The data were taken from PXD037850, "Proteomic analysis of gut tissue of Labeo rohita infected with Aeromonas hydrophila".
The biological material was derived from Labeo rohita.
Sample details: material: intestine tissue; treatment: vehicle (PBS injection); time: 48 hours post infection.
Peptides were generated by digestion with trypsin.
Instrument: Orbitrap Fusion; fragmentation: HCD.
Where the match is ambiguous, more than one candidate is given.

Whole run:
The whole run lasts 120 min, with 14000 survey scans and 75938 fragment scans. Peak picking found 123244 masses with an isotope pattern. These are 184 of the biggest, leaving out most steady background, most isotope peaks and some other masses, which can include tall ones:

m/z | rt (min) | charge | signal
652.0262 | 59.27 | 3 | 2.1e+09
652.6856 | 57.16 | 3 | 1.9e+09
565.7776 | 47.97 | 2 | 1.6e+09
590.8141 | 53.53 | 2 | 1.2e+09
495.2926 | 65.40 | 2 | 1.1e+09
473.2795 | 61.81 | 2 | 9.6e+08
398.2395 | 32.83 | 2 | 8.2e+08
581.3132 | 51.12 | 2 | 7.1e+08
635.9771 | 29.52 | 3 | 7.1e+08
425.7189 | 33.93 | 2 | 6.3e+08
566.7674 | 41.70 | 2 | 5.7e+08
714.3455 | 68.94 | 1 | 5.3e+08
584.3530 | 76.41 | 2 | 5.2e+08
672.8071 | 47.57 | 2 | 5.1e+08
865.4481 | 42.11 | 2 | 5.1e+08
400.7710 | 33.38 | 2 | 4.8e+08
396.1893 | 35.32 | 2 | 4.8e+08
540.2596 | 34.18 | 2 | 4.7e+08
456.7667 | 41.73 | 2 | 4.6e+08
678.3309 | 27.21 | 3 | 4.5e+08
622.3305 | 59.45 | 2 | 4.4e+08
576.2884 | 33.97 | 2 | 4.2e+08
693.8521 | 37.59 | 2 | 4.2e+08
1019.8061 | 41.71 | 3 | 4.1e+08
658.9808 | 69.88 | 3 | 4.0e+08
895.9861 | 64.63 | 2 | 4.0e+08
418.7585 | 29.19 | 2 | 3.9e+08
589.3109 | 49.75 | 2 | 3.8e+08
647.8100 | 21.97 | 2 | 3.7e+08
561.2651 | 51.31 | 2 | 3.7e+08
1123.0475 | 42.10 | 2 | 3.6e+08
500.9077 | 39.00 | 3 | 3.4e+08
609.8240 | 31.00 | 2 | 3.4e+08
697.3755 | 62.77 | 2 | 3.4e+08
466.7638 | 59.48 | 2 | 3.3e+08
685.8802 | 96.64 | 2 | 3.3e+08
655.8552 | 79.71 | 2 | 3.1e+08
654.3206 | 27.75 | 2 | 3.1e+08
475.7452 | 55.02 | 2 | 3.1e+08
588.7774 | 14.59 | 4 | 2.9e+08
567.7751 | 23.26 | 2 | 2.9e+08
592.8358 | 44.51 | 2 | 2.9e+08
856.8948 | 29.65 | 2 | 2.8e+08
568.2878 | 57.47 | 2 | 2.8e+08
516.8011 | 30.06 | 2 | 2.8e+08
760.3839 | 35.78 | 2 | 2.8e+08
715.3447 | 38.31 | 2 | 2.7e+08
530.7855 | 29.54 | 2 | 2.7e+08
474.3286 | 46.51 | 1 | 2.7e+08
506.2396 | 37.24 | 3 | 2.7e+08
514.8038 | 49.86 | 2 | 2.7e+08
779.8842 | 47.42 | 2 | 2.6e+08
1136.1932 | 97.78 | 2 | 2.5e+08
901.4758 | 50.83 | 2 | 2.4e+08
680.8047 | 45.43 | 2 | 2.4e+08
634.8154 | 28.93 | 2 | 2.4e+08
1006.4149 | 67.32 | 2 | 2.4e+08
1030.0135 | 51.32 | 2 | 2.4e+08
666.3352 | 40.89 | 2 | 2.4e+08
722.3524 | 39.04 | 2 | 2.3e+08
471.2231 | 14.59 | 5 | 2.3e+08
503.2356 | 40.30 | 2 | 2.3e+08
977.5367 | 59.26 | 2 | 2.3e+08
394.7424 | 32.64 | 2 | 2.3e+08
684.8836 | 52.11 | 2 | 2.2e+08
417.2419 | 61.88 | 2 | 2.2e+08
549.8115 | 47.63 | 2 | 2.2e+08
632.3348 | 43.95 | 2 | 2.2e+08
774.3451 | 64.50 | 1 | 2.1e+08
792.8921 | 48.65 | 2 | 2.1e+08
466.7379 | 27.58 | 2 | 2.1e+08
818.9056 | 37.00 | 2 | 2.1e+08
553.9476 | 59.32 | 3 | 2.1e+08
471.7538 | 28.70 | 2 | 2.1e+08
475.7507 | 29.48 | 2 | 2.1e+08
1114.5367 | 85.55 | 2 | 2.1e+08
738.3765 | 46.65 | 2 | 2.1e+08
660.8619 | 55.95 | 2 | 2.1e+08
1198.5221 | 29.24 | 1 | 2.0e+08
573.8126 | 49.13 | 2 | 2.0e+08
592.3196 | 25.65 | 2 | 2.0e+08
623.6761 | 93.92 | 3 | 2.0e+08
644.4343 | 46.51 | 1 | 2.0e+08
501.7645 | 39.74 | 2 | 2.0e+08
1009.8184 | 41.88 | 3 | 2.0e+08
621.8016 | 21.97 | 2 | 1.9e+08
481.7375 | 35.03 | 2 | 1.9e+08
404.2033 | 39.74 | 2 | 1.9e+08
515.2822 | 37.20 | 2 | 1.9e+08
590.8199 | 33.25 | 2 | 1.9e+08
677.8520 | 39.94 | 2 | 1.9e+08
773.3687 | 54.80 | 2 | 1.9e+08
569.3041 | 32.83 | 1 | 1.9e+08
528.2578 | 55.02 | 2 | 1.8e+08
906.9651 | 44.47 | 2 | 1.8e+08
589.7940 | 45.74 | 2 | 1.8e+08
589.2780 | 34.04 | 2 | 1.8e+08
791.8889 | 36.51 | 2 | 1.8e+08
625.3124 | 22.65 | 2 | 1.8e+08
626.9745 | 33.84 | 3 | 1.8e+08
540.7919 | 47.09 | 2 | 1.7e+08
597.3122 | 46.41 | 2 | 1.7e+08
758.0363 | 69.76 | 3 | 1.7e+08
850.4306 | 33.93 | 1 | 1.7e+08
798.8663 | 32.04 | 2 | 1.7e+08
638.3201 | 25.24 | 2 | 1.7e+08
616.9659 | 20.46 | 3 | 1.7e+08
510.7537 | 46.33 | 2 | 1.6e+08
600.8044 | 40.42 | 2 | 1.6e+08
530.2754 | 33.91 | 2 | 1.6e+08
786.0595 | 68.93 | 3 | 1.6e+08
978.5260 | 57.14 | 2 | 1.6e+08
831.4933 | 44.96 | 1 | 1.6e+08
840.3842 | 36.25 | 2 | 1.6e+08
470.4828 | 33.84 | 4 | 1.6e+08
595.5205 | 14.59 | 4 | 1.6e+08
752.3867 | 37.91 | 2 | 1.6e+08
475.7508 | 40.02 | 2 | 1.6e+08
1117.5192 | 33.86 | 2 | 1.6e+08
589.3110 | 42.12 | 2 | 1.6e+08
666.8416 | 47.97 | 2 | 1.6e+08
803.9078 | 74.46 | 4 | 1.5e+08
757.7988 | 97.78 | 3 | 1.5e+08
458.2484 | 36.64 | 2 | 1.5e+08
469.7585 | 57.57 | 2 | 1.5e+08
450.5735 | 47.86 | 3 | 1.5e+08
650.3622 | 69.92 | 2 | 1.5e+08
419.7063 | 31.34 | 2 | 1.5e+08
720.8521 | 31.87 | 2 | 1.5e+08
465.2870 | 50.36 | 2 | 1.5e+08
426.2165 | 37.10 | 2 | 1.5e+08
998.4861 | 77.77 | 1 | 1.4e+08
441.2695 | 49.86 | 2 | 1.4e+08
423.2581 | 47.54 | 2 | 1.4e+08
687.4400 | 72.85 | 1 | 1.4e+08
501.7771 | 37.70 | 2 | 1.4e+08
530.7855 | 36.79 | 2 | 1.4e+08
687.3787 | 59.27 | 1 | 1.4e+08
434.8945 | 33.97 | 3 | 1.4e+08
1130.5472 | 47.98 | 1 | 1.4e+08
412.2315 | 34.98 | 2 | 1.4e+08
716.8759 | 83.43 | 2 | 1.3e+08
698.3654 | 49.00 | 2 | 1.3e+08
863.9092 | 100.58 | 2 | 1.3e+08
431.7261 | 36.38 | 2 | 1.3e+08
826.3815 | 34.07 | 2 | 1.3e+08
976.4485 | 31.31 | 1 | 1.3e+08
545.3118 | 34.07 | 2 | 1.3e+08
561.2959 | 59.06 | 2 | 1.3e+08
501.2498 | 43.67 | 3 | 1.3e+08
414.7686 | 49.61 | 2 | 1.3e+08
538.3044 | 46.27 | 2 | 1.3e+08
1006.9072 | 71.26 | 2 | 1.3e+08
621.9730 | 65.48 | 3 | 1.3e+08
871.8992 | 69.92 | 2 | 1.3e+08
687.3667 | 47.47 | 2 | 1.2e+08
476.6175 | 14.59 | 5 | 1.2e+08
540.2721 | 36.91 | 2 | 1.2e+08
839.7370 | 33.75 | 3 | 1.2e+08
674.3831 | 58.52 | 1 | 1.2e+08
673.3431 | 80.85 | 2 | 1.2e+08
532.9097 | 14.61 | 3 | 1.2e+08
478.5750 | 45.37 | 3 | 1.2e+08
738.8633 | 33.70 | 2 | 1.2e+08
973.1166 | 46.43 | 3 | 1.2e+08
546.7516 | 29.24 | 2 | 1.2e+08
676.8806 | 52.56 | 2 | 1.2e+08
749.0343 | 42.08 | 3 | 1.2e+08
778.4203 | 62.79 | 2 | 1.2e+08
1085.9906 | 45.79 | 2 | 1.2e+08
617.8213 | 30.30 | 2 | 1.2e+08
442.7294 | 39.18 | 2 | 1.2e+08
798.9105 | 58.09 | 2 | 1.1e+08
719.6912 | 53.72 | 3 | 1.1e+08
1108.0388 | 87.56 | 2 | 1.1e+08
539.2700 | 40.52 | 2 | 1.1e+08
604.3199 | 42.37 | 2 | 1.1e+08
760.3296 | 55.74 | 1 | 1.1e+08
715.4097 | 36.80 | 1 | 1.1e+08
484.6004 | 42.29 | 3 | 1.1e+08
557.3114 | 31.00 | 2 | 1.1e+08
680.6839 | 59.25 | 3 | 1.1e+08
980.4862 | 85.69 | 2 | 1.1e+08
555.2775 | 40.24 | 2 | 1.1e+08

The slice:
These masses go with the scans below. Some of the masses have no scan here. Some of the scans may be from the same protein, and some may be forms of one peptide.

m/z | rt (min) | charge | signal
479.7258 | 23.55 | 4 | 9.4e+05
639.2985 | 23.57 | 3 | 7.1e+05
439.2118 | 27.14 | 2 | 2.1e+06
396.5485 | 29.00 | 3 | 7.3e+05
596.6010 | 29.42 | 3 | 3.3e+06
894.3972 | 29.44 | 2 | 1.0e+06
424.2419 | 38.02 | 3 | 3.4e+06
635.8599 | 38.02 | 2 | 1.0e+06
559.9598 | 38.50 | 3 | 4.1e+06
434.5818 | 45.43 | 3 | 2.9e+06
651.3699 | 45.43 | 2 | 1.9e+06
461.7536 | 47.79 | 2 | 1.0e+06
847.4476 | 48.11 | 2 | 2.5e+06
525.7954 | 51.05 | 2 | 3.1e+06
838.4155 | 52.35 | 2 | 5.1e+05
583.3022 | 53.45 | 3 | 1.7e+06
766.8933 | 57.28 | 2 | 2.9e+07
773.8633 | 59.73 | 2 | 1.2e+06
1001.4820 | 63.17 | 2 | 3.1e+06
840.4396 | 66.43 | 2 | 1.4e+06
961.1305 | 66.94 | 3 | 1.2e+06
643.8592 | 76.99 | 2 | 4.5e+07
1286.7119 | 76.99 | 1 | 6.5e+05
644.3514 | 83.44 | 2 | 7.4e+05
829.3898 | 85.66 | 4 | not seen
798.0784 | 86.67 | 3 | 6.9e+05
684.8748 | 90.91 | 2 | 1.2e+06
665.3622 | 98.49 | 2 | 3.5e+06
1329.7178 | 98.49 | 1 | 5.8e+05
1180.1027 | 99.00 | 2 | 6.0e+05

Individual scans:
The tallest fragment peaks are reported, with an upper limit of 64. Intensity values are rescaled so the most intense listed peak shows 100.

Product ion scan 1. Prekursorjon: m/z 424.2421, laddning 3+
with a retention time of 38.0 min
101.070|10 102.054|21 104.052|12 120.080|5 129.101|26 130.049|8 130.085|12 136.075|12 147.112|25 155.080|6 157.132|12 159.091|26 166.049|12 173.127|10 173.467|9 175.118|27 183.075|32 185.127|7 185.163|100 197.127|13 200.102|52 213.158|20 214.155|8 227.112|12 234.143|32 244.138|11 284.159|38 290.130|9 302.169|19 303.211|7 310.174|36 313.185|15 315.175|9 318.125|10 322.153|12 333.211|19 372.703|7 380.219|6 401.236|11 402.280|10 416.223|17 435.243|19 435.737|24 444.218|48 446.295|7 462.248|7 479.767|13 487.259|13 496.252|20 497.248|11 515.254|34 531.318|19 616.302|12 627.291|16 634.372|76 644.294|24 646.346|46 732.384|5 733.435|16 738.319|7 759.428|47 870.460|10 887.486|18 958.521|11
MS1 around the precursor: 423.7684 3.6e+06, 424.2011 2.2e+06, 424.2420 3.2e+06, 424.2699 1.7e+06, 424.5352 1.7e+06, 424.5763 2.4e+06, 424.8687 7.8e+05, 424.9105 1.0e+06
Best hit: AQLAQLDEVKR
Conf.: 99%
From: Programmed cell death 6-interacting protein (ROHU_020734, A0A498NAQ7)
Peak assignments:
mz,ion
101.070,immonium Q
102.054,immonium E
175.118,y1
183.075,b2-NH3
200.102,b2
303.211,y2
313.185,b3
380.219,y6++
402.280,y3
435.243,y7-H2O++
435.737,y7-NH3++
479.767,y8++
531.318,y4
646.346,y5
759.428,y6
870.460,y7-NH3
887.486,y7
958.521,y8
Likely interfering peptide: SRAEAEMWYK/3 at m/z 424.20, with y1 147.112, b2 244.138, y2 310.174, b3 315.175, b4 444.218, y3 496.252, b5 515.254, y4 627.291, b6 644.294

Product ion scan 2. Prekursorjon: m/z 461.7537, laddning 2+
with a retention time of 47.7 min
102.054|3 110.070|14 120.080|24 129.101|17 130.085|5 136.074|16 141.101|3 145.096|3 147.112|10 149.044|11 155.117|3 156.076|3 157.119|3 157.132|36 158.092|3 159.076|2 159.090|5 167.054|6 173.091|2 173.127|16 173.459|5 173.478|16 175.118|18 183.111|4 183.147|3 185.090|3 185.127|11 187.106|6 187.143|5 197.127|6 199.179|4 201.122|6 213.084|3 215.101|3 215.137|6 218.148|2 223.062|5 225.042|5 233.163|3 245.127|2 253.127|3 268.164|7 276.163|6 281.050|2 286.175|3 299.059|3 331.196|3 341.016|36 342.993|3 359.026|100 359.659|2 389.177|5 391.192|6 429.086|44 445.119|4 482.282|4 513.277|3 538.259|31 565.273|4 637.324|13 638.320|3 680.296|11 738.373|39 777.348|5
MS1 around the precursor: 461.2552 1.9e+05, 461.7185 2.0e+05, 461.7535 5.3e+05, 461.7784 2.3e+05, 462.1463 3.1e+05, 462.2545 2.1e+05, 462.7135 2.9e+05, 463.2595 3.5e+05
Best hit: TAFIVDTR
Conf.: 75%
Other contenders: TAIFVDTR [15%]
The peaks leave doubt about the order of one residue pair.
From: a variant or close relative of Filamin-A-like isoform X2 (ROHU_022969, A0A498MUQ8), if the peptide is right
Peak assignments, assuming the first:
mz,ion
120.080,immonium F
145.096,a2
158.092,y1-NH3
173.091,b2
175.118,y1
276.163,y2
391.192,y3

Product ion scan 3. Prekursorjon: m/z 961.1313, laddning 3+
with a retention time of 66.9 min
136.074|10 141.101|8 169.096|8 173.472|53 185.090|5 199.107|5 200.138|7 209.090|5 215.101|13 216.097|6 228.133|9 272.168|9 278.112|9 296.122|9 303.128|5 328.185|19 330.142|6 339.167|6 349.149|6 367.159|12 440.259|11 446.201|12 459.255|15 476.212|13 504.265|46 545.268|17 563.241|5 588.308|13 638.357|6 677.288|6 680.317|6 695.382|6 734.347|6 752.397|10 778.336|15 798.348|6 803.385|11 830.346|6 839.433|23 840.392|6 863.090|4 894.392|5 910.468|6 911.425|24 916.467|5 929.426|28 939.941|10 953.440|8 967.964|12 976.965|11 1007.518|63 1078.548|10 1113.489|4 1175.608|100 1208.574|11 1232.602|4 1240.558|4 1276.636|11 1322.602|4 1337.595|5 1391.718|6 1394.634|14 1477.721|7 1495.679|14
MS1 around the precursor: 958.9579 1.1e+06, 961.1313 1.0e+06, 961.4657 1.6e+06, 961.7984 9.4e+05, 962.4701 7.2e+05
Best hit: EPSAPSFNVPSYQSNTPAPASGGPTPAPR
Conf.: 90%
From: Programmed cell death 6-interacting protein (ROHU_020734, A0A498NAQ7)
Peak assignments:
mz,ion
136.074,immonium Y
141.101,int(AP-CO)
169.096,int(AP)
185.090,int(PS)
199.107,a2
209.090,b2-H2O
216.097,int(QS)
272.168,y2
296.122,b3-H2O
303.128,int(SNT)
349.149,int(SFN)
367.159,b4-H2O
440.259,y4
446.201,int(PSFN)
476.212,int(PSYQ)
504.265,y11++
545.268,int(PSFNV)
563.241,int(PSYQS)
588.308,y13++
638.357,y6
677.288,int(PSYQSN)
695.382,y7
752.397,y8
803.385,y17++
830.346,b8
839.433,y9
910.468,y10
911.425,b9-H2O
929.426,b9
967.964,y20-H2O++
976.965,y20++
1007.518,y11
1078.548,y12
1175.608,y13
1276.636,y14
1477.721,y16

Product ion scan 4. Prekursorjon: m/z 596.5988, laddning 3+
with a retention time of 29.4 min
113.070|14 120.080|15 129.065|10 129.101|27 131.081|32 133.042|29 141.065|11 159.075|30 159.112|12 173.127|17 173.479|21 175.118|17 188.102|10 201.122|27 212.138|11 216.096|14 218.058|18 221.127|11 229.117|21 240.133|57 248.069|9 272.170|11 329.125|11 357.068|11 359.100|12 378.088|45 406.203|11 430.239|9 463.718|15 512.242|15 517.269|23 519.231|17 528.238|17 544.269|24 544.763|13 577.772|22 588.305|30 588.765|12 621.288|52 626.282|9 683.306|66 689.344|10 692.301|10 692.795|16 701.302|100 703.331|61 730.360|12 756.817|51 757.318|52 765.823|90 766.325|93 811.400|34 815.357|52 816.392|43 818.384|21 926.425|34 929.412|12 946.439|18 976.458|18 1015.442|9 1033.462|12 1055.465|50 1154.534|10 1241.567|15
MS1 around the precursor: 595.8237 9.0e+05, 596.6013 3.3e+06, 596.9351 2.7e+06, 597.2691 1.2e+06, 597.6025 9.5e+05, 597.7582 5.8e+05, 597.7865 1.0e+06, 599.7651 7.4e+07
Best hit: GTVEC(+57.02)SVEDKGNSSYR
Conf.: 99%
From: Filamin-A-like isoform X2 (ROHU_022969, A0A498MUQ8)
Peak assignments:
mz,ion
131.081,a2
133.042,immonium C(cam)
141.065,b2-H2O
159.075,b2
173.127,int(TV-CO)
175.118,y1
201.122,int(TV)
229.117,int(VE)
240.133,b3-H2O
248.069,int(C(+57.02)S)
406.203,y7++
463.718,y8++
512.242,y4
519.231,y9-H2O++
528.238,y9++
577.772,y10++
621.288,y11++
626.282,y5
683.306,y6
692.301,y12-H2O++
692.795,y12-NH3++
701.302,y12++
756.817,y13-H2O++
757.318,y13-H2O++ iso1
765.823,y13++
766.325,y13++ iso1
811.400,y7
815.357,y14++
926.425,y8
1055.465,y9
1154.534,y10
1241.567,y11
Likely interfering peptide: C(+57.02)GC(+57.02)LDASGTPR/2 at m/z 597.26, with b2 218.058, y2 272.170, b3 378.088, y4 430.239, y5 517.269, y6 588.305, y7 703.331, y10 1033.462

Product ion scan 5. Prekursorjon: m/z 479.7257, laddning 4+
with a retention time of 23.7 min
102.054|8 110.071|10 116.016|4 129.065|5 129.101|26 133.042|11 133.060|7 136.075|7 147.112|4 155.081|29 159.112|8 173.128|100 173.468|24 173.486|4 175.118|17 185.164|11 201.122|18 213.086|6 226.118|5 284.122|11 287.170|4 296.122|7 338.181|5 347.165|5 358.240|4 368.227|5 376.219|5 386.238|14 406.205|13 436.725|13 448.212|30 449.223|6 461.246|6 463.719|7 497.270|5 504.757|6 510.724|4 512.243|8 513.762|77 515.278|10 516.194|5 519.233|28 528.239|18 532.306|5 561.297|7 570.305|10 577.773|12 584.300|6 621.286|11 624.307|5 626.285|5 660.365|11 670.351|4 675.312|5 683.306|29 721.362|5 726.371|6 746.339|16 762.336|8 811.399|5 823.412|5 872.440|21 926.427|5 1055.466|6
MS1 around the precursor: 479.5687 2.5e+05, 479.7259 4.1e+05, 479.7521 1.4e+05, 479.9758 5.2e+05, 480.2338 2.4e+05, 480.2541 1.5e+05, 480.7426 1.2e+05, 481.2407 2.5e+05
Relative to scan 4, this peptide measures about 128.10 Da heavier. Shared peaks include that scan's y7, y7++, y8, y8++, y9, y9++, y10++ and y11++. Shifted by that mass: scan 4's b2 to 287.170 (b3 here).
Best hit: KGTVEC(+57.02)SVEDKGNSSYR
Conf.: 99%
From: Filamin-A-like isoform X2 (ROHU_022969, A0A498MUQ8)
Peak assignments:
mz,ion
102.054,immonium E
133.042,immonium C(cam)
136.075,immonium Y
175.118,y1
287.170,b3
338.181,y2
358.240,a4
368.227,b4-H2O
386.238,b4
406.205,y7++
463.719,y8++
497.270,b5-H2O
512.243,y4
515.278,b5
519.233,y9-H2O++
528.239,y9++
577.773,y10++
621.286,y11++
626.285,y5
675.312,b6
683.306,y6
746.339,b14++
762.336,b7
811.399,y7
926.427,y8
1055.466,y9

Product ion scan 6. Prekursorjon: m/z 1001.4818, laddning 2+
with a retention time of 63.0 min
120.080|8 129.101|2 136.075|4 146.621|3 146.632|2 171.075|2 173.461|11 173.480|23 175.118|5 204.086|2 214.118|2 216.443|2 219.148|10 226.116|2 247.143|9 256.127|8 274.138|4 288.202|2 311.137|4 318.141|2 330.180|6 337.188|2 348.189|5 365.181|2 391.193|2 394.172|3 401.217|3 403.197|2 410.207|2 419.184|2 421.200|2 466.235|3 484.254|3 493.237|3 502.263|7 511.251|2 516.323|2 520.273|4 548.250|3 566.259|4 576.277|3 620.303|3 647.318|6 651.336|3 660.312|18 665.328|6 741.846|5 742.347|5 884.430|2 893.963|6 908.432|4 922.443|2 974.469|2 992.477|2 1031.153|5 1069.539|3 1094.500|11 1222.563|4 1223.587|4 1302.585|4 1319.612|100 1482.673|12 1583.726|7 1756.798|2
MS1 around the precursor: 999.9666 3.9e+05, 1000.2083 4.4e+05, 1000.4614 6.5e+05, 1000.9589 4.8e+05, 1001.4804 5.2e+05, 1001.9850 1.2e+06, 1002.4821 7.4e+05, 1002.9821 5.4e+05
Best hit: FVTATYPQGEEQAEYLR
Conf.: 99%
From: Programmed cell death 6-interacting protein (ROHU_020734, A0A498NAQ7)
Peak assignments:
mz,ion
120.080,immonium F
136.075,immonium Y
175.118,y1
219.148,a2
226.116,int(PQ)
247.143,b2
256.127,int(TAT-H2O)
274.138,int(TAT)
288.202,y2
330.180,b3-H2O
348.189,b3
401.217,b4-H2O
502.263,b5-H2O
520.273,b5
651.336,y5
660.312,y11++
665.328,b6-H2O
741.846,y12++
742.347,y12++ iso1
908.432,y7
992.477,precursor-H2O++
1094.500,b10
1222.563,y10
1302.585,y11-NH3
1319.612,y11
1482.673,y12
1583.726,y13

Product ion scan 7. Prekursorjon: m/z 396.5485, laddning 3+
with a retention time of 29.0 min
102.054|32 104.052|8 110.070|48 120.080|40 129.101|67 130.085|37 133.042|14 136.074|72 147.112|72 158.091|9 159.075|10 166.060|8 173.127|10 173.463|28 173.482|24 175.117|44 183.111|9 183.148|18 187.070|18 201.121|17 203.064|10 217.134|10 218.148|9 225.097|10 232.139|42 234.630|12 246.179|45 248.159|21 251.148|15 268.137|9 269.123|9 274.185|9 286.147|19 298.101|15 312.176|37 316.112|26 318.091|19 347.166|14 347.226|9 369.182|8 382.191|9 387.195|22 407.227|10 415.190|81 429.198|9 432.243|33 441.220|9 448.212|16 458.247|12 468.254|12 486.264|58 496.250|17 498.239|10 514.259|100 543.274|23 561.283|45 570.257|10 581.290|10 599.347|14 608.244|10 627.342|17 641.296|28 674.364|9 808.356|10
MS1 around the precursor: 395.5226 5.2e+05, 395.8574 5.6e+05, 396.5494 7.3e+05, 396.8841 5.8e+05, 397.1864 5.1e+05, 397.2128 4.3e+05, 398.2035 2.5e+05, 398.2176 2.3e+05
Best hit: EREVLEGEVK
Conf.: 99%
From: Programmed cell death 6-interacting protein (ROHU_020734, A0A498NAQ7)
Peak assignments:
mz,ion
102.054,a1
129.101,y1-H2O
130.085,y1-NH3
147.112,y1
246.179,y2
268.137,b2-H2O
269.123,b2-NH3
286.147,b2
298.101,int(EGE-H2O)
316.112,int(EGE)
387.195,a3
415.190,b3
429.198,int(LEGE)
432.243,y4
486.264,a4
496.250,b4-H2O
514.259,b4
543.274,y5-H2O
561.283,y5
599.347,a5
627.342,b5
674.364,y6

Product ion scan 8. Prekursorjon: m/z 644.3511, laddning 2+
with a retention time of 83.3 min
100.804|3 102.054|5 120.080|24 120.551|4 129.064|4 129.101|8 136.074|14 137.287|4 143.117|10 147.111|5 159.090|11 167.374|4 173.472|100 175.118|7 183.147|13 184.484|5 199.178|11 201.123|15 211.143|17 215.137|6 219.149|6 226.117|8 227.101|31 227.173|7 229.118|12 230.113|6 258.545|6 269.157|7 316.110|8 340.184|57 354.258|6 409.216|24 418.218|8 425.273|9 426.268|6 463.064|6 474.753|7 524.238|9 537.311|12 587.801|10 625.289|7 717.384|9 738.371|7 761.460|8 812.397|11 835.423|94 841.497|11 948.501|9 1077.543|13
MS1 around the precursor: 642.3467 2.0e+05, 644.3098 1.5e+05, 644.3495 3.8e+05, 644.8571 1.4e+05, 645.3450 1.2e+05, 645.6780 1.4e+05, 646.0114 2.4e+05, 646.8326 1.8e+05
Best hit: LPELPITN(+0.98)FSR
Conf.: 99%
From: Filamin-A-like isoform X2 (ROHU_022969, A0A498MUQ8)
Peak assignments:
mz,ion
102.054,immonium E
120.080,immonium F
175.118,y1
183.147,a2
211.143,b2
215.137,int(IT)
227.101,int(PE)
340.184,b3
409.216,y3
418.218,y7++
425.273,int(LPIT)
474.753,y8++
524.238,y4
587.801,y10++
625.289,y5
738.371,y6
835.423,y7
948.501,y8
1077.543,y9

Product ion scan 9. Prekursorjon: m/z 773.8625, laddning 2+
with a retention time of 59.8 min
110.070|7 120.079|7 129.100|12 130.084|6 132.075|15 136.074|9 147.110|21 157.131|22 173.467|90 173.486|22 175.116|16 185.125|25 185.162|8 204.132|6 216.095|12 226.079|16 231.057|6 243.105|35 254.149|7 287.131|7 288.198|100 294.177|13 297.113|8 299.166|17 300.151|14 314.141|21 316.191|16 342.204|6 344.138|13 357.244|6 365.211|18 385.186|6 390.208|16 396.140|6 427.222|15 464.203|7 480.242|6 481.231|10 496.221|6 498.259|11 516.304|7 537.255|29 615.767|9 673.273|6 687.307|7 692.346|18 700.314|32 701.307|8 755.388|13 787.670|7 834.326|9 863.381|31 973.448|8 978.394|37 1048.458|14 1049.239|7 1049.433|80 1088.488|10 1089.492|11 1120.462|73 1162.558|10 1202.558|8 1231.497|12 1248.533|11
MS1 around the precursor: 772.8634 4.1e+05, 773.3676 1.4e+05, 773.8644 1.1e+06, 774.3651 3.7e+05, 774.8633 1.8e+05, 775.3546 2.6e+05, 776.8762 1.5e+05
Best hit: LANQAADYYGDAFK
Conf.: 99%
From: Programmed cell death 6-interacting protein (ROHU_020734, A0A498NAQ7)
Peak assignments:
mz,ion
120.079,immonium F
129.100,y1-H2O
130.084,y1-NH3
136.074,immonium Y
147.110,y1
157.131,a2
185.125,b2
294.177,y2
299.166,b3
314.141,int(ANQ)
365.211,y3
427.222,b4
480.242,y4
481.231,b5-NH3
498.259,b5
537.255,y5
615.767,y11-H2O++
673.273,y12-NH3++
700.314,y6
863.381,y7
978.394,y8
1049.433,y9
1231.497,y11-NH3
1248.533,y11

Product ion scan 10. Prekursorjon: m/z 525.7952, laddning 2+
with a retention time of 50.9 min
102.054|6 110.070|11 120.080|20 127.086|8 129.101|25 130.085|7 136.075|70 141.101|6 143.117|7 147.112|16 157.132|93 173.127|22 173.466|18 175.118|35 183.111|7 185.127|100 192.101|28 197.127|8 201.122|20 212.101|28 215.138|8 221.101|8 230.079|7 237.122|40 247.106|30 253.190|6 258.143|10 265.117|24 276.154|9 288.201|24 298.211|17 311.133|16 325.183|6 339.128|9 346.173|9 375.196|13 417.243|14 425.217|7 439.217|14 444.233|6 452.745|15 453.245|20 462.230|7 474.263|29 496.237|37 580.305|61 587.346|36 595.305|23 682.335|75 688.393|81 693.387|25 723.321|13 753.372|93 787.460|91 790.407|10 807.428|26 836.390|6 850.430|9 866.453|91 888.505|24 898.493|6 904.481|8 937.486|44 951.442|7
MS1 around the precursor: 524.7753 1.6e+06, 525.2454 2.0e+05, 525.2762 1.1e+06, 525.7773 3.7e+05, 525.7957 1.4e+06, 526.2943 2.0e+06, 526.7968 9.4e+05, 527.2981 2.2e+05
Best hit: LALASVGYEK
Conf.: 99%
From: Programmed cell death 6-interacting protein (ROHU_020734, A0A498NAQ7)
Peak assignments:
mz,ion
102.054,immonium E
129.101,y1-H2O
130.085,y1-NH3
136.075,immonium Y
147.112,y1
157.132,a2
185.127,b2
258.143,y2-H2O
276.154,y2
298.211,b3
425.217,y8-NH3++
439.217,y3
496.237,y4
595.305,y5
682.335,y6
753.372,y7
866.453,y8
937.486,y9
Likely interfering peptide: YTVTLVAER/2 at m/z 526.29, with y1 175.118, b2 265.117, y3 375.196, y4 474.263, y5 587.346, y6 688.393, y7 787.460, y8 888.505

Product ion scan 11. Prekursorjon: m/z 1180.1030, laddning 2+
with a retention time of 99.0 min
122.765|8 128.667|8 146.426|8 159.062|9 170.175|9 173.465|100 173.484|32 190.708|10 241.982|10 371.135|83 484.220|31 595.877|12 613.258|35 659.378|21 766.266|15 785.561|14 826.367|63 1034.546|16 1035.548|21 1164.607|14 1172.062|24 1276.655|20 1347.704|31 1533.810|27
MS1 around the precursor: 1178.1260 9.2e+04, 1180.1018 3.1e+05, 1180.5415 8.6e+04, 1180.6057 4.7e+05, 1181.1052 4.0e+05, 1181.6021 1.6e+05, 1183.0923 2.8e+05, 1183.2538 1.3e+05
Best hit: (-17.03)-QMQLENVSVALEFLDRENIK
Conf.: 90%
From: Filamin-A-like isoform X2 (ROHU_022969, A0A498MUQ8)
Peak assignments:
mz,ion
371.135,b3
484.220,b4
613.258,b5
659.378,y5
826.367,b7
1034.546,y8
1276.655,y10
1347.704,y11
1533.810,y13

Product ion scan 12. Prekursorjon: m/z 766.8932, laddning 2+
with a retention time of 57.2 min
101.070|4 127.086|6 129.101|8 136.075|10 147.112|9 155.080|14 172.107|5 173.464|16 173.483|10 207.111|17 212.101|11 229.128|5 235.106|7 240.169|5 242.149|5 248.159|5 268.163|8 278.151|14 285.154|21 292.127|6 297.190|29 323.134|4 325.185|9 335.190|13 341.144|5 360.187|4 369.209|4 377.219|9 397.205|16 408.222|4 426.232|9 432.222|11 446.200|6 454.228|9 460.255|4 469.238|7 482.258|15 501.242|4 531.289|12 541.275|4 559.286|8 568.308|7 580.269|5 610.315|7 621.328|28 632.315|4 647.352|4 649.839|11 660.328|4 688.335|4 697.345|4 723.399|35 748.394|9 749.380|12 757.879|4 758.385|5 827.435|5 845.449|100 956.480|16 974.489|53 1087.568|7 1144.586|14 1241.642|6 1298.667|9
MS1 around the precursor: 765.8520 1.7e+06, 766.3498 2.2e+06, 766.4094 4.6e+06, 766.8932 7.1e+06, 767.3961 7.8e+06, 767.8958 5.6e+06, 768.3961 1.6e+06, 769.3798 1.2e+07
Best hit: AYGPGIEPTGNVVMK
Conf.: 99%
From: Filamin-A-like isoform X2 (ROHU_022969, A0A498MUQ8)
Peak assignments:
mz,ion
127.086,int(GP-CO)
129.101,y1-H2O
136.075,immonium Y
147.112,y1
155.080,int(GP)
207.111,a2
212.101,int(GPG)
235.106,b2
268.163,int(PGI)
278.151,y2
292.127,b3
325.185,int(GPGI)
377.219,y3
397.205,int(PGIE)
446.200,b5
469.238,int(PTGNV)
531.289,a6
541.275,b6-H2O
559.286,b6
568.308,int(PTGNVV)
621.328,y12++
647.352,y6
649.839,y13++
748.394,y7
757.879,precursor-H2O++
758.385,precursor-H2O++ iso1
827.435,y8-H2O
845.449,y8
956.480,y9-H2O
974.489,y9
1087.568,y10
1144.586,y11
1241.642,y12
1298.667,y13

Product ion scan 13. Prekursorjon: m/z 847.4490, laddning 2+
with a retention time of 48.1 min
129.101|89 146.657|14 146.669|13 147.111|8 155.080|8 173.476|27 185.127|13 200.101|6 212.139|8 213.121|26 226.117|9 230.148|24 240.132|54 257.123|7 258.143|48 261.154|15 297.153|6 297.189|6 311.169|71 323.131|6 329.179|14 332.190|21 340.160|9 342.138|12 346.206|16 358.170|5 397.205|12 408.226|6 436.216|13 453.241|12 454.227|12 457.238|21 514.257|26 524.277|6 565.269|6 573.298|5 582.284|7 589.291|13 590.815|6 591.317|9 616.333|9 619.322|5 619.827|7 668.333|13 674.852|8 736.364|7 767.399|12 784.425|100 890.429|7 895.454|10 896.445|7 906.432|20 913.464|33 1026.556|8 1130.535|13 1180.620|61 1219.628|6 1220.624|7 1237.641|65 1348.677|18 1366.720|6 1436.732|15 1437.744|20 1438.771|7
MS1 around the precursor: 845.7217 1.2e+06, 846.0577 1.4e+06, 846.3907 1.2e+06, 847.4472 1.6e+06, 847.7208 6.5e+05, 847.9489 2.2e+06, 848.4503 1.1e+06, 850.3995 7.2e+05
Best hit: (+57.02)-VTAQGPGLEPAGNIANK
Conf.: 70%
From: Filamin-A-like isoform X2 (ROHU_022969, A0A498MUQ8), if the peptide is right
Peak assignments:
mz,ion
129.101,a1
147.111,y1
155.080,int(GP)
185.127,int(IA)
200.101,int(AQ)
226.117,int(PAG)
230.148,a2
240.132,b2-H2O
257.123,int(AQG)
258.143,b2
261.154,y2
311.169,b3-H2O
329.179,b3
332.190,y3
340.160,int(QGPG)
358.170,int(TAQG)
397.205,int(PGLE)
453.241,int(PAGNI)
457.238,b4
514.257,b5
524.277,int(PAGNIA)
590.815,y12++
591.317,y12++ iso1
616.333,y6
619.322,y13++
619.827,y13++ iso1
668.333,b7
767.399,y8-NH3
784.425,y8
895.454,y9-H2O
896.445,y9-NH3
913.464,y9
1026.556,y10
1180.620,y12
1219.628,y13-H2O
1220.624,y13-NH3
1237.641,y13
1348.677,y14-NH3
1436.732,y15
1437.744,y15 iso1

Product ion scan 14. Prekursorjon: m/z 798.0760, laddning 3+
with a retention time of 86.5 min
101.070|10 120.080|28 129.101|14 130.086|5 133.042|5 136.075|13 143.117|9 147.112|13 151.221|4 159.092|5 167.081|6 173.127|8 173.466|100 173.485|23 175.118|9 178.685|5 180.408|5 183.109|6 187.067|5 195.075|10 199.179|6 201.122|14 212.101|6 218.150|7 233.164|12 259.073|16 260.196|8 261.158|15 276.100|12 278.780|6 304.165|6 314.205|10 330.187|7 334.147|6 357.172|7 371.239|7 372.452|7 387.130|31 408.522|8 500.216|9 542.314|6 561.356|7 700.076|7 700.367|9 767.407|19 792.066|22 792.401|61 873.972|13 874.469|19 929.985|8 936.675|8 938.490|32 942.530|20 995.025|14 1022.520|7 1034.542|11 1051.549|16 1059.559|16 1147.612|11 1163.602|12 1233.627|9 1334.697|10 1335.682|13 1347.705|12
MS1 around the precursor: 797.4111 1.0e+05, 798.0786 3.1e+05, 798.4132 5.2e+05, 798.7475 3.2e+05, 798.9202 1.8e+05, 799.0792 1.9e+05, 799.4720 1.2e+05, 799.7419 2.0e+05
Best hit: QM(+15.99)QLENVSVALEFLDRENIK
Conf.: 90%
From: Filamin-A-like isoform X2 (ROHU_022969, A0A498MUQ8)
Peak assignments:
mz,ion
101.070,a1
120.080,immonium F
129.101,y1-H2O
130.086,y1-NH3
147.112,y1
212.101,b2-CH4SO
259.073,b2-NH3
260.196,y2
276.100,b2
387.130,b3-NH3
500.216,b4-NH3
767.407,y13++
792.066,precursor-H2O+++
792.401,precursor-NH3+++
873.972,y15++
874.469,y15++ iso1
929.985,y16-NH3++
938.490,y16++
995.025,y17++
1163.602,y9
1347.705,y11

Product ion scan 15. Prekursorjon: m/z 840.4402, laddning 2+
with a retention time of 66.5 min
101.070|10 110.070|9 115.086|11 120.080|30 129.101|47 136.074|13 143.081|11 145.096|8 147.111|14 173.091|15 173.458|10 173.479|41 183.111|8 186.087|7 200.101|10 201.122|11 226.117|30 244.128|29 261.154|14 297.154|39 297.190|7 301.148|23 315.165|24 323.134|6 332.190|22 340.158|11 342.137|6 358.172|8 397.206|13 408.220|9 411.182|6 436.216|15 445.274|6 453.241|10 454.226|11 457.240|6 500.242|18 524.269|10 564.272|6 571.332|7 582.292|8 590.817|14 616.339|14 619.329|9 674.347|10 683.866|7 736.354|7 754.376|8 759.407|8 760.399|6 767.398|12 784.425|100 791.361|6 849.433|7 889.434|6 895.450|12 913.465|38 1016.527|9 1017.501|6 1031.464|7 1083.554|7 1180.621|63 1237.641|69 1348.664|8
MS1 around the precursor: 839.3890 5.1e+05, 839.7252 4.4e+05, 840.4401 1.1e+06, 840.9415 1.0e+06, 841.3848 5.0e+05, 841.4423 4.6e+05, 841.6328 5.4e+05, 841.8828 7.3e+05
Best hit: (+43.01)-VTAQGPGLEPAGNIANK
Conf.: 80%
From: Filamin-A-like isoform X2 (ROHU_022969, A0A498MUQ8), if the peptide is right
Peak assignments:
mz,ion
101.070,immonium Q
115.086,a1
129.101,y1-H2O
143.081,b1
145.096,int(TA-CO)
147.111,y1
173.091,int(TA)
186.087,int(QG)
200.101,int(AQ)
226.117,b2-H2O
244.128,b2
261.154,y2
297.154,b3-H2O
301.148,int(TAQ)
315.165,b3
332.190,y3
340.158,int(QGPG)
358.172,int(TAQG)
397.206,int(PGLE)
445.274,y4
453.241,int(PAGNI)
457.240,y9++
500.242,b5
590.817,y12++
616.339,y6
619.329,y13++
674.347,y14-H2O++
760.399,y16-H2O++
767.398,b8
784.425,y8
895.450,y9-H2O
913.465,y9
1180.621,y12
1237.641,y13
1348.664,b14

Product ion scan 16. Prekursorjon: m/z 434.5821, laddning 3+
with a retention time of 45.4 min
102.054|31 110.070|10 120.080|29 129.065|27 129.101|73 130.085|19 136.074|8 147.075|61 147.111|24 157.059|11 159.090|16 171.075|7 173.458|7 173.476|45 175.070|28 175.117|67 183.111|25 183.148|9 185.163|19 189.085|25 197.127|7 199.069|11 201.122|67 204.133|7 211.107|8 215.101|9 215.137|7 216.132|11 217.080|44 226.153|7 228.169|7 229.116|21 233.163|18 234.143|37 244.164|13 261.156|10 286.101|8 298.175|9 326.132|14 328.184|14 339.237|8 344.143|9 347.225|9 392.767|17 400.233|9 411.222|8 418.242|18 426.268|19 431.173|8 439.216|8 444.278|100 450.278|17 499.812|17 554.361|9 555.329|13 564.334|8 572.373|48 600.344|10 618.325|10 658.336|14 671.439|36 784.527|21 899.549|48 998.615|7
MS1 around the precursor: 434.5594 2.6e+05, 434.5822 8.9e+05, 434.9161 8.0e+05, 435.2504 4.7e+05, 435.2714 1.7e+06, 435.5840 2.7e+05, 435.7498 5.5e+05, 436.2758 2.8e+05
Best hit: SSEVDLVKPLSK
Conf.: 99%
From: Programmed cell death 6-interacting protein (ROHU_020734, A0A498NAQ7)
Peak assignments:
mz,ion
102.054,immonium E
129.101,y1-H2O
130.085,y1-NH3
147.075,a2
147.111,y1
157.059,b2-H2O
175.070,b2
183.111,int(LS-H2O)
189.085,int(SE-CO)
199.069,int(SE-H2O)
201.122,int(LS)
211.107,int(EV-H2O)
215.101,int(VD)
216.132,y2-H2O
217.080,int(SE)
226.153,int(KP)
228.169,int(VK)
229.116,int(EV)
234.143,y2
286.101,b3-H2O
298.175,int(PLS)
326.132,int(EVD-H2O)
328.184,int(VDL)
339.237,int(KPL)
344.143,int(EVD)
347.225,y3
392.767,y7++
426.268,y4-H2O
431.173,int(SEVD)
444.278,y4
450.278,y8++
499.812,y9++
554.361,y5-H2O
555.329,y10-H2O++
564.334,y10++
572.373,y5
671.439,y6
784.527,y7
899.549,y8
998.615,y9

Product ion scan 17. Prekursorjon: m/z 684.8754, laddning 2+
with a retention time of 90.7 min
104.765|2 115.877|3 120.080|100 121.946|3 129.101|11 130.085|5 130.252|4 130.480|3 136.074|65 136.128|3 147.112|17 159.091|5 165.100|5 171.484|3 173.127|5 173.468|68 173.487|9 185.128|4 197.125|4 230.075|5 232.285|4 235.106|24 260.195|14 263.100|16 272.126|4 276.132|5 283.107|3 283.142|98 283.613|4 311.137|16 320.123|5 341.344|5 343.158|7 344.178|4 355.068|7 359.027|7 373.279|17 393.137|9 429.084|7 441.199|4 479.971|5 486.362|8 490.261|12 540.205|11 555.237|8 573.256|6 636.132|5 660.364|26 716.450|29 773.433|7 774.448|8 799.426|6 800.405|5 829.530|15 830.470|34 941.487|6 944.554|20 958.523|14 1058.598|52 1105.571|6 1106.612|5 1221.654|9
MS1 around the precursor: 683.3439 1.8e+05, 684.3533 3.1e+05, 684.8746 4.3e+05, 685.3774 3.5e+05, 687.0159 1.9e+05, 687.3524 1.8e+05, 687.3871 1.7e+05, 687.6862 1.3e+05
Best hit: FYNDLTEILLK
Conf.: 99%
From: Programmed cell death 6-interacting protein (ROHU_020734, A0A498NAQ7)
Peak assignments:
mz,ion
120.080,immonium F
129.101,y1-H2O
130.085,y1-NH3
136.074,immonium Y
147.112,y1
230.075,int(ND)
260.195,y2
283.142,a2
311.137,b2
343.158,int(NDL)
344.178,int(LTE)
373.279,y3
393.137,int(YND)
486.362,y4
540.205,b4
716.450,y6
829.530,y7
944.554,y8
1058.598,y9
1221.654,y10
Likely interfering peptide: DFFQGLGIESVR/2 at m/z 684.35, with b2 263.100, y4 490.261, y6 660.364, y8 830.470, y9 958.523

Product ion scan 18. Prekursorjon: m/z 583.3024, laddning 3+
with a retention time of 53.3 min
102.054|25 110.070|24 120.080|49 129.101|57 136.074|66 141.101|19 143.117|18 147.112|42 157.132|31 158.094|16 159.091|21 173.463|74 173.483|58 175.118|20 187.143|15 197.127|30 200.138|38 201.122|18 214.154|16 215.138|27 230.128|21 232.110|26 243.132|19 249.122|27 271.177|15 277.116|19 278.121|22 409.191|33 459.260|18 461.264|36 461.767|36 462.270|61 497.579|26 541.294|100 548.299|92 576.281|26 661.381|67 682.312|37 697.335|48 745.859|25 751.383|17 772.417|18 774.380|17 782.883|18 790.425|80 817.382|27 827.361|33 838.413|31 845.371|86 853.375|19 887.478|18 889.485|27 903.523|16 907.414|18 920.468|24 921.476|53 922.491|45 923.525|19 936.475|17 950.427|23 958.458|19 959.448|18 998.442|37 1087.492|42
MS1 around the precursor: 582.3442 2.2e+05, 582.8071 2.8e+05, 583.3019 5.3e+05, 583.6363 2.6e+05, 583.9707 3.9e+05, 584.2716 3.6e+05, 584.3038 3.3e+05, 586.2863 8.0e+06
Best hit: LASAHDSYIEISSNIK
Conf.: 85%
From: Programmed cell death 6-interacting protein (ROHU_020734, A0A498NAQ7)
Peak assignments:
mz,ion
102.054,immonium E
110.070,immonium H
129.101,y1-H2O
136.074,immonium Y
147.112,y1
157.132,a2
461.264,y4
548.299,y5
661.381,y6
682.312,b7
772.417,y7-H2O
790.425,y7
817.382,a8
827.361,b8-H2O
845.371,b8
903.523,y8
958.458,b9
1087.492,b10

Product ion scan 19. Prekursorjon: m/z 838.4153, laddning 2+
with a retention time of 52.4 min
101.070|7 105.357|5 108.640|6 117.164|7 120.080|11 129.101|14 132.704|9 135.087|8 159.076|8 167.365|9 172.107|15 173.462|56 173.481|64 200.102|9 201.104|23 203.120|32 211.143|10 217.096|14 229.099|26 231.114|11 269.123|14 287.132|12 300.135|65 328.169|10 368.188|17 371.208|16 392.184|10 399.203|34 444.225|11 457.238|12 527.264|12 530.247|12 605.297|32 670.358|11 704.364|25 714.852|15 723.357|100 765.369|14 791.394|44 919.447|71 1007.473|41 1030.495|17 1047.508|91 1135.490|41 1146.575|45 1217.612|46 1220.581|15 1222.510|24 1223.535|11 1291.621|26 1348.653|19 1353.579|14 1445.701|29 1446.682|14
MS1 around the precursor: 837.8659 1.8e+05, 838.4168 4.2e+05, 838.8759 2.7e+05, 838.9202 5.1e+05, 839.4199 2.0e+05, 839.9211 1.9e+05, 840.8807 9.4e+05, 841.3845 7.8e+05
Best hit: MVPMAVQQSVSAANSR
Conf.: 99%
From: Programmed cell death 6-interacting protein (ROHU_020734, A0A498NAQ7)
Peak assignments:
mz,ion
101.070,immonium Q
159.076,int(SA)
201.104,int(PM-CO)
203.120,a2
229.099,int(PM)
231.114,b2
300.135,int(PMA)
328.169,b3
399.203,int(VPMA)
527.264,int(PMAVQ)
530.247,b5
605.297,y6
704.364,y7
723.357,y14++
791.394,y8
919.447,y9
1047.508,y10
1146.575,y11
1217.612,y12
1348.653,y13
1445.701,y14

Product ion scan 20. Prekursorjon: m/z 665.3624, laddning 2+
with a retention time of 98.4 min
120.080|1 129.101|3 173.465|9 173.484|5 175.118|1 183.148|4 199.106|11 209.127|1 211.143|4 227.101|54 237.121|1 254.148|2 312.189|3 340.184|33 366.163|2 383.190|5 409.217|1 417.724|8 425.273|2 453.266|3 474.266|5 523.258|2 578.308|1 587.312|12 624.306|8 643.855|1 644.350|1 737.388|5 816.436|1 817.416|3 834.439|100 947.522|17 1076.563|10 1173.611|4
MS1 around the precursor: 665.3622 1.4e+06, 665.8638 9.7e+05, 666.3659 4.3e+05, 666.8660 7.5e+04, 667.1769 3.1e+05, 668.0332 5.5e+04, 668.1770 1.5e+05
Best hit: (+43.01)-LPELPITNFSR
Conf.: 85%
From: Filamin-A-like isoform X2 (ROHU_022969, A0A498MUQ8)
Peak assignments:
mz,ion
120.080,immonium F
129.101,a1
175.118,y1
183.148,int(LP-CO)
199.106,int(PE-CO)
211.143,int(LP)
227.101,int(PE)
254.148,b2
312.189,int(PIT)
340.184,int(PEL)
383.190,b3
409.217,y3
417.724,y7++
425.273,int(LPIT)
453.266,int(ELPI)
474.266,y8++
523.258,y4
578.308,y10-H2O++
587.312,y10++
624.306,y5
737.388,y6
816.436,y7-H2O
817.416,y7-NH3
834.439,y7
947.522,y8
1076.563,y9
1173.611,y10

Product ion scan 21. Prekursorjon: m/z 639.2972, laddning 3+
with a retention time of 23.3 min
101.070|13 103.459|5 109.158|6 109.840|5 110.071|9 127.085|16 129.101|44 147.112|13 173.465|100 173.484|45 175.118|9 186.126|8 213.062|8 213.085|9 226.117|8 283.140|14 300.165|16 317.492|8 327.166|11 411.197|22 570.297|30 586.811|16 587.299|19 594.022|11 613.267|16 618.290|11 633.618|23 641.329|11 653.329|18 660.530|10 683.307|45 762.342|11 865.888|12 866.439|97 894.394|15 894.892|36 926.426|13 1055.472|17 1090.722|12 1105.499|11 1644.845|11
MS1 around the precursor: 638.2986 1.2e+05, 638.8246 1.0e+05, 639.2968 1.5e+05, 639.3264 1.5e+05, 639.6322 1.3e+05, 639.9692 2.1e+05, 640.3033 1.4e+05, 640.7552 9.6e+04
The same neutral mass as scan 5, in a different charge state and at about the same time. Shared peaks include that scan's b7, y1, y6, y8 and y9.
Best hit: KGTVEC(+57.02)SVEDKGNSSYR
Conf.: 99%
From: Filamin-A-like isoform X2 (ROHU_022969, A0A498MUQ8)
Peak assignments:
mz,ion
175.118,y1
186.126,b2
300.165,int(KGN)
633.618,precursor-NH3+++
683.307,y6
762.342,b7
865.888,y15++
894.394,y16++
926.426,y8
1055.472,y9
1105.499,b10
Likely interfering peptide: GPQQPQAPPSNR/2 at m/z 638.82, with b3 283.140, b4 411.197, y5 570.297, y8 866.439

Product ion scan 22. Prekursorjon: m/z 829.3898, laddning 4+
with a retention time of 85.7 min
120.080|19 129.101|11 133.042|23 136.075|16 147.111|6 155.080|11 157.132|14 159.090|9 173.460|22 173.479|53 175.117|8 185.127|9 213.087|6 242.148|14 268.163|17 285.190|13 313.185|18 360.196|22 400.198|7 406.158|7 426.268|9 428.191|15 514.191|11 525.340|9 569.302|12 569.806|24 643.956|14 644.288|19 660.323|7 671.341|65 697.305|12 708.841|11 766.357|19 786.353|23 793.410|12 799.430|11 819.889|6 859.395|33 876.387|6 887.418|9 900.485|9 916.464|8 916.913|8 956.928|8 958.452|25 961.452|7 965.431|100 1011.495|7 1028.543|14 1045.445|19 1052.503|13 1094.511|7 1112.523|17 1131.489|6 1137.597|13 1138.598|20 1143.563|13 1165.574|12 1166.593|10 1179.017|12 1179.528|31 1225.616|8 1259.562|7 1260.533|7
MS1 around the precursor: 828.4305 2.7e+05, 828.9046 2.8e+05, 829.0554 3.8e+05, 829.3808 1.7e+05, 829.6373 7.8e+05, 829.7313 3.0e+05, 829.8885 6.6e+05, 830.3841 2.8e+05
Best hit: ALGALVDSC(+57.02)APGLC(+57.02)PDWDSWDQTKPVDNAR
Conf.: 99%
From: Filamin-A-like isoform X2 (ROHU_022969, A0A498MUQ8)
Peak assignments:
mz,ion
133.042,immonium C(cam)
155.080,int(PG)
157.132,a2
159.090,immonium W
175.117,y1
185.127,b2
213.087,int(PD)
242.148,b3
268.163,int(PGL)
285.190,a4
313.185,b4
360.196,y3
426.268,b5
428.191,int(PGLC(+57.02))
514.191,int(PDWD)
525.340,b6
643.956,y16+++
644.288,y16+++ iso1
671.341,y6
697.305,y17+++
708.841,y12++
766.357,y13++
786.353,y20+++
799.430,y7
859.395,y14++
887.418,b9
900.485,y8
916.913,y15++
956.928,y16-NH3++
958.452,b10
965.431,y16++
1028.543,y9
1045.445,y17++
1094.511,b12-H2O
1112.523,b12
1143.563,y10
1179.017,y20++
1179.528,y20++ iso1
1225.616,b13

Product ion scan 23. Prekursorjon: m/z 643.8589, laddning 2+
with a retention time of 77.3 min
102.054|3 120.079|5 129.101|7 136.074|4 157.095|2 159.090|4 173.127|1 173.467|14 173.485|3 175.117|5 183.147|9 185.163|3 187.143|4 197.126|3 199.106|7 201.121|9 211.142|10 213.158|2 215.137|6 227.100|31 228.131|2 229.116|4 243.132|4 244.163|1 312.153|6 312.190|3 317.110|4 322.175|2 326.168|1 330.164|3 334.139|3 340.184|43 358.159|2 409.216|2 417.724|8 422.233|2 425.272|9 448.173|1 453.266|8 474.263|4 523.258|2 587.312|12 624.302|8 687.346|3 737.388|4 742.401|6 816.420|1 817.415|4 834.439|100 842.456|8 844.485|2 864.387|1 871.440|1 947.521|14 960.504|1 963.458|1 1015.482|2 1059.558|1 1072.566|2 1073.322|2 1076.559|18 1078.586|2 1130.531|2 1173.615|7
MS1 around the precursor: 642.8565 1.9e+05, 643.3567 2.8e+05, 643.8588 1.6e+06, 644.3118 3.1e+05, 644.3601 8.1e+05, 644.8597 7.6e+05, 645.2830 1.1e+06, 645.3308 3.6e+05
Compared with scan 8, this peptide measures about 0.98 Da lighter. Shared peaks include scan 8's b2, b3, y1 and y3. Moved by the same mass, divided by the ion's charge: that scan's y4 to 523.258, y5 to 624.302, y6 to 737.388, y7 to 834.439, y7++ to 417.724.
Best hit: LPELPITNFSR
Conf.: 99%
From: Filamin-A-like isoform X2 (ROHU_022969, A0A498MUQ8)
Peak assignments:
mz,ion
102.054,immonium E
120.079,immonium F
175.117,y1
183.147,a2
187.143,int(IT-CO)
197.126,int(IT-H2O)
199.106,int(PE-CO)
211.142,b2
215.137,int(IT)
227.100,int(PE)
243.132,int(EL)
312.190,a3
322.175,b3-H2O
340.184,b3
409.216,y3
417.724,y7++
425.272,a4
453.266,b4
474.263,y8++
523.258,y4
587.312,y10++
624.302,y5
737.388,y6
817.415,y7-NH3
834.439,y7
947.521,y8
1076.559,y9
1173.615,y10

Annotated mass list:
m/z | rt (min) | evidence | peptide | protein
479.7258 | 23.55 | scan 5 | KGTVEC(+57.02)SVEDKGNSSYR | Filamin-A-like isoform X2 (A0A498MUQ8)
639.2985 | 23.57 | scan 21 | KGTVEC(+57.02)SVEDKGNSSYR | Filamin-A-like isoform X2 (A0A498MUQ8)
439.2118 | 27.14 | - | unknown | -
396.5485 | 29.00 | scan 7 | EREVLEGEVK | Programmed cell death 6-interacting protein (A0A498NAQ7)
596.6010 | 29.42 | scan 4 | GTVEC(+57.02)SVEDKGNSSYR | Filamin-A-like isoform X2 (A0A498MUQ8)
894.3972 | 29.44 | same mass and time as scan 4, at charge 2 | GTVEC(+57.02)SVEDKGNSSYR | Filamin-A-like isoform X2 (A0A498MUQ8)
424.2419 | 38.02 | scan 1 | AQLAQLDEVKR | Programmed cell death 6-interacting protein (A0A498NAQ7)
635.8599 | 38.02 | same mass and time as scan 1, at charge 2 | AQLAQLDEVKR | Programmed cell death 6-interacting protein (A0A498NAQ7)
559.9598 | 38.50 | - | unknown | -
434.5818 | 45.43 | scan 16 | SSEVDLVKPLSK | Programmed cell death 6-interacting protein (A0A498NAQ7)
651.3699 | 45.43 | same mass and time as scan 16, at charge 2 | SSEVDLVKPLSK | Programmed cell death 6-interacting protein (A0A498NAQ7)
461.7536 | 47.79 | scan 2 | TAFIVDTR (uncertain) | a variant or close relative of Filamin-A-like isoform X2 (A0A498MUQ8), if the peptide is right
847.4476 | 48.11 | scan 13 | (+57.02)-VTAQGPGLEPAGNIANK (uncertain) | Filamin-A-like isoform X2 (A0A498MUQ8), if the peptide is right
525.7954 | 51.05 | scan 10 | LALASVGYEK | Programmed cell death 6-interacting protein (A0A498NAQ7)
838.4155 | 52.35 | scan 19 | MVPMAVQQSVSAANSR | Programmed cell death 6-interacting protein (A0A498NAQ7)
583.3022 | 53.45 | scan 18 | LASAHDSYIEISSNIK | Programmed cell death 6-interacting protein (A0A498NAQ7)
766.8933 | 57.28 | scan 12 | AYGPGIEPTGNVVMK | Filamin-A-like isoform X2 (A0A498MUQ8)
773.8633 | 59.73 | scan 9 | LANQAADYYGDAFK | Programmed cell death 6-interacting protein (A0A498NAQ7)
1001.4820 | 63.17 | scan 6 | FVTATYPQGEEQAEYLR | Programmed cell death 6-interacting protein (A0A498NAQ7)
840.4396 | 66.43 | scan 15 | (+43.01)-VTAQGPGLEPAGNIANK (uncertain) | Filamin-A-like isoform X2 (A0A498MUQ8), if the peptide is right
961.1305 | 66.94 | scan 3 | EPSAPSFNVPSYQSNTPAPASGGPTPAPR | Programmed cell death 6-interacting protein (A0A498NAQ7)
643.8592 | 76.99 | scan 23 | LPELPITNFSR | Filamin-A-like isoform X2 (A0A498MUQ8)
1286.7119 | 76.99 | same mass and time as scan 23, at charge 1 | LPELPITNFSR | Filamin-A-like isoform X2 (A0A498MUQ8)
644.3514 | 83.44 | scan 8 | LPELPITN(+0.98)FSR | Filamin-A-like isoform X2 (A0A498MUQ8)
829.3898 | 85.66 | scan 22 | ALGALVDSC(+57.02)APGLC(+57.02)PDWDSWDQTKPVDNAR | Filamin-A-like isoform X2 (A0A498MUQ8)
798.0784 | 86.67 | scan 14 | QM(+15.99)QLENVSVALEFLDRENIK | Filamin-A-like isoform X2 (A0A498MUQ8)
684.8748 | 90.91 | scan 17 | FYNDLTEILLK | Programmed cell death 6-interacting protein (A0A498NAQ7)
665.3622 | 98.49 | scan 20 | (+43.01)-LPELPITNFSR | Filamin-A-like isoform X2 (A0A498MUQ8)
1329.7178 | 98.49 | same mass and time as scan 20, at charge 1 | (+43.01)-LPELPITNFSR | Filamin-A-like isoform X2 (A0A498MUQ8)
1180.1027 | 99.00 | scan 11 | (-17.03)-QMQLENVSVALEFLDRENIK | Filamin-A-like isoform X2 (A0A498MUQ8)

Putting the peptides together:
- Scans 1, 3, 6, 7, 9, 10, 16, 17, 18 and 19: 10 peptides of Programmed cell death 6-interacting protein (ROHU_020734, A0A498NAQ7). These scans cover residues 544-572, 640-649, 745-758, 887-902, 1083-1103, 1185-1200, 1205-1215 and 1245-1273 of its 1400 residues.
- Scans 4, 5, 8, 11, 12, 14, 20, 21, 22 and 23: 6 peptides of Filamin-A-like isoform X2 (ROHU_022969, A0A498MUQ8). These scans cover residues 74-93, 154-164, 171-200, 260-274 and 401-417 of its 2487 residues. Scans 2, 13 and 15 may belong here too.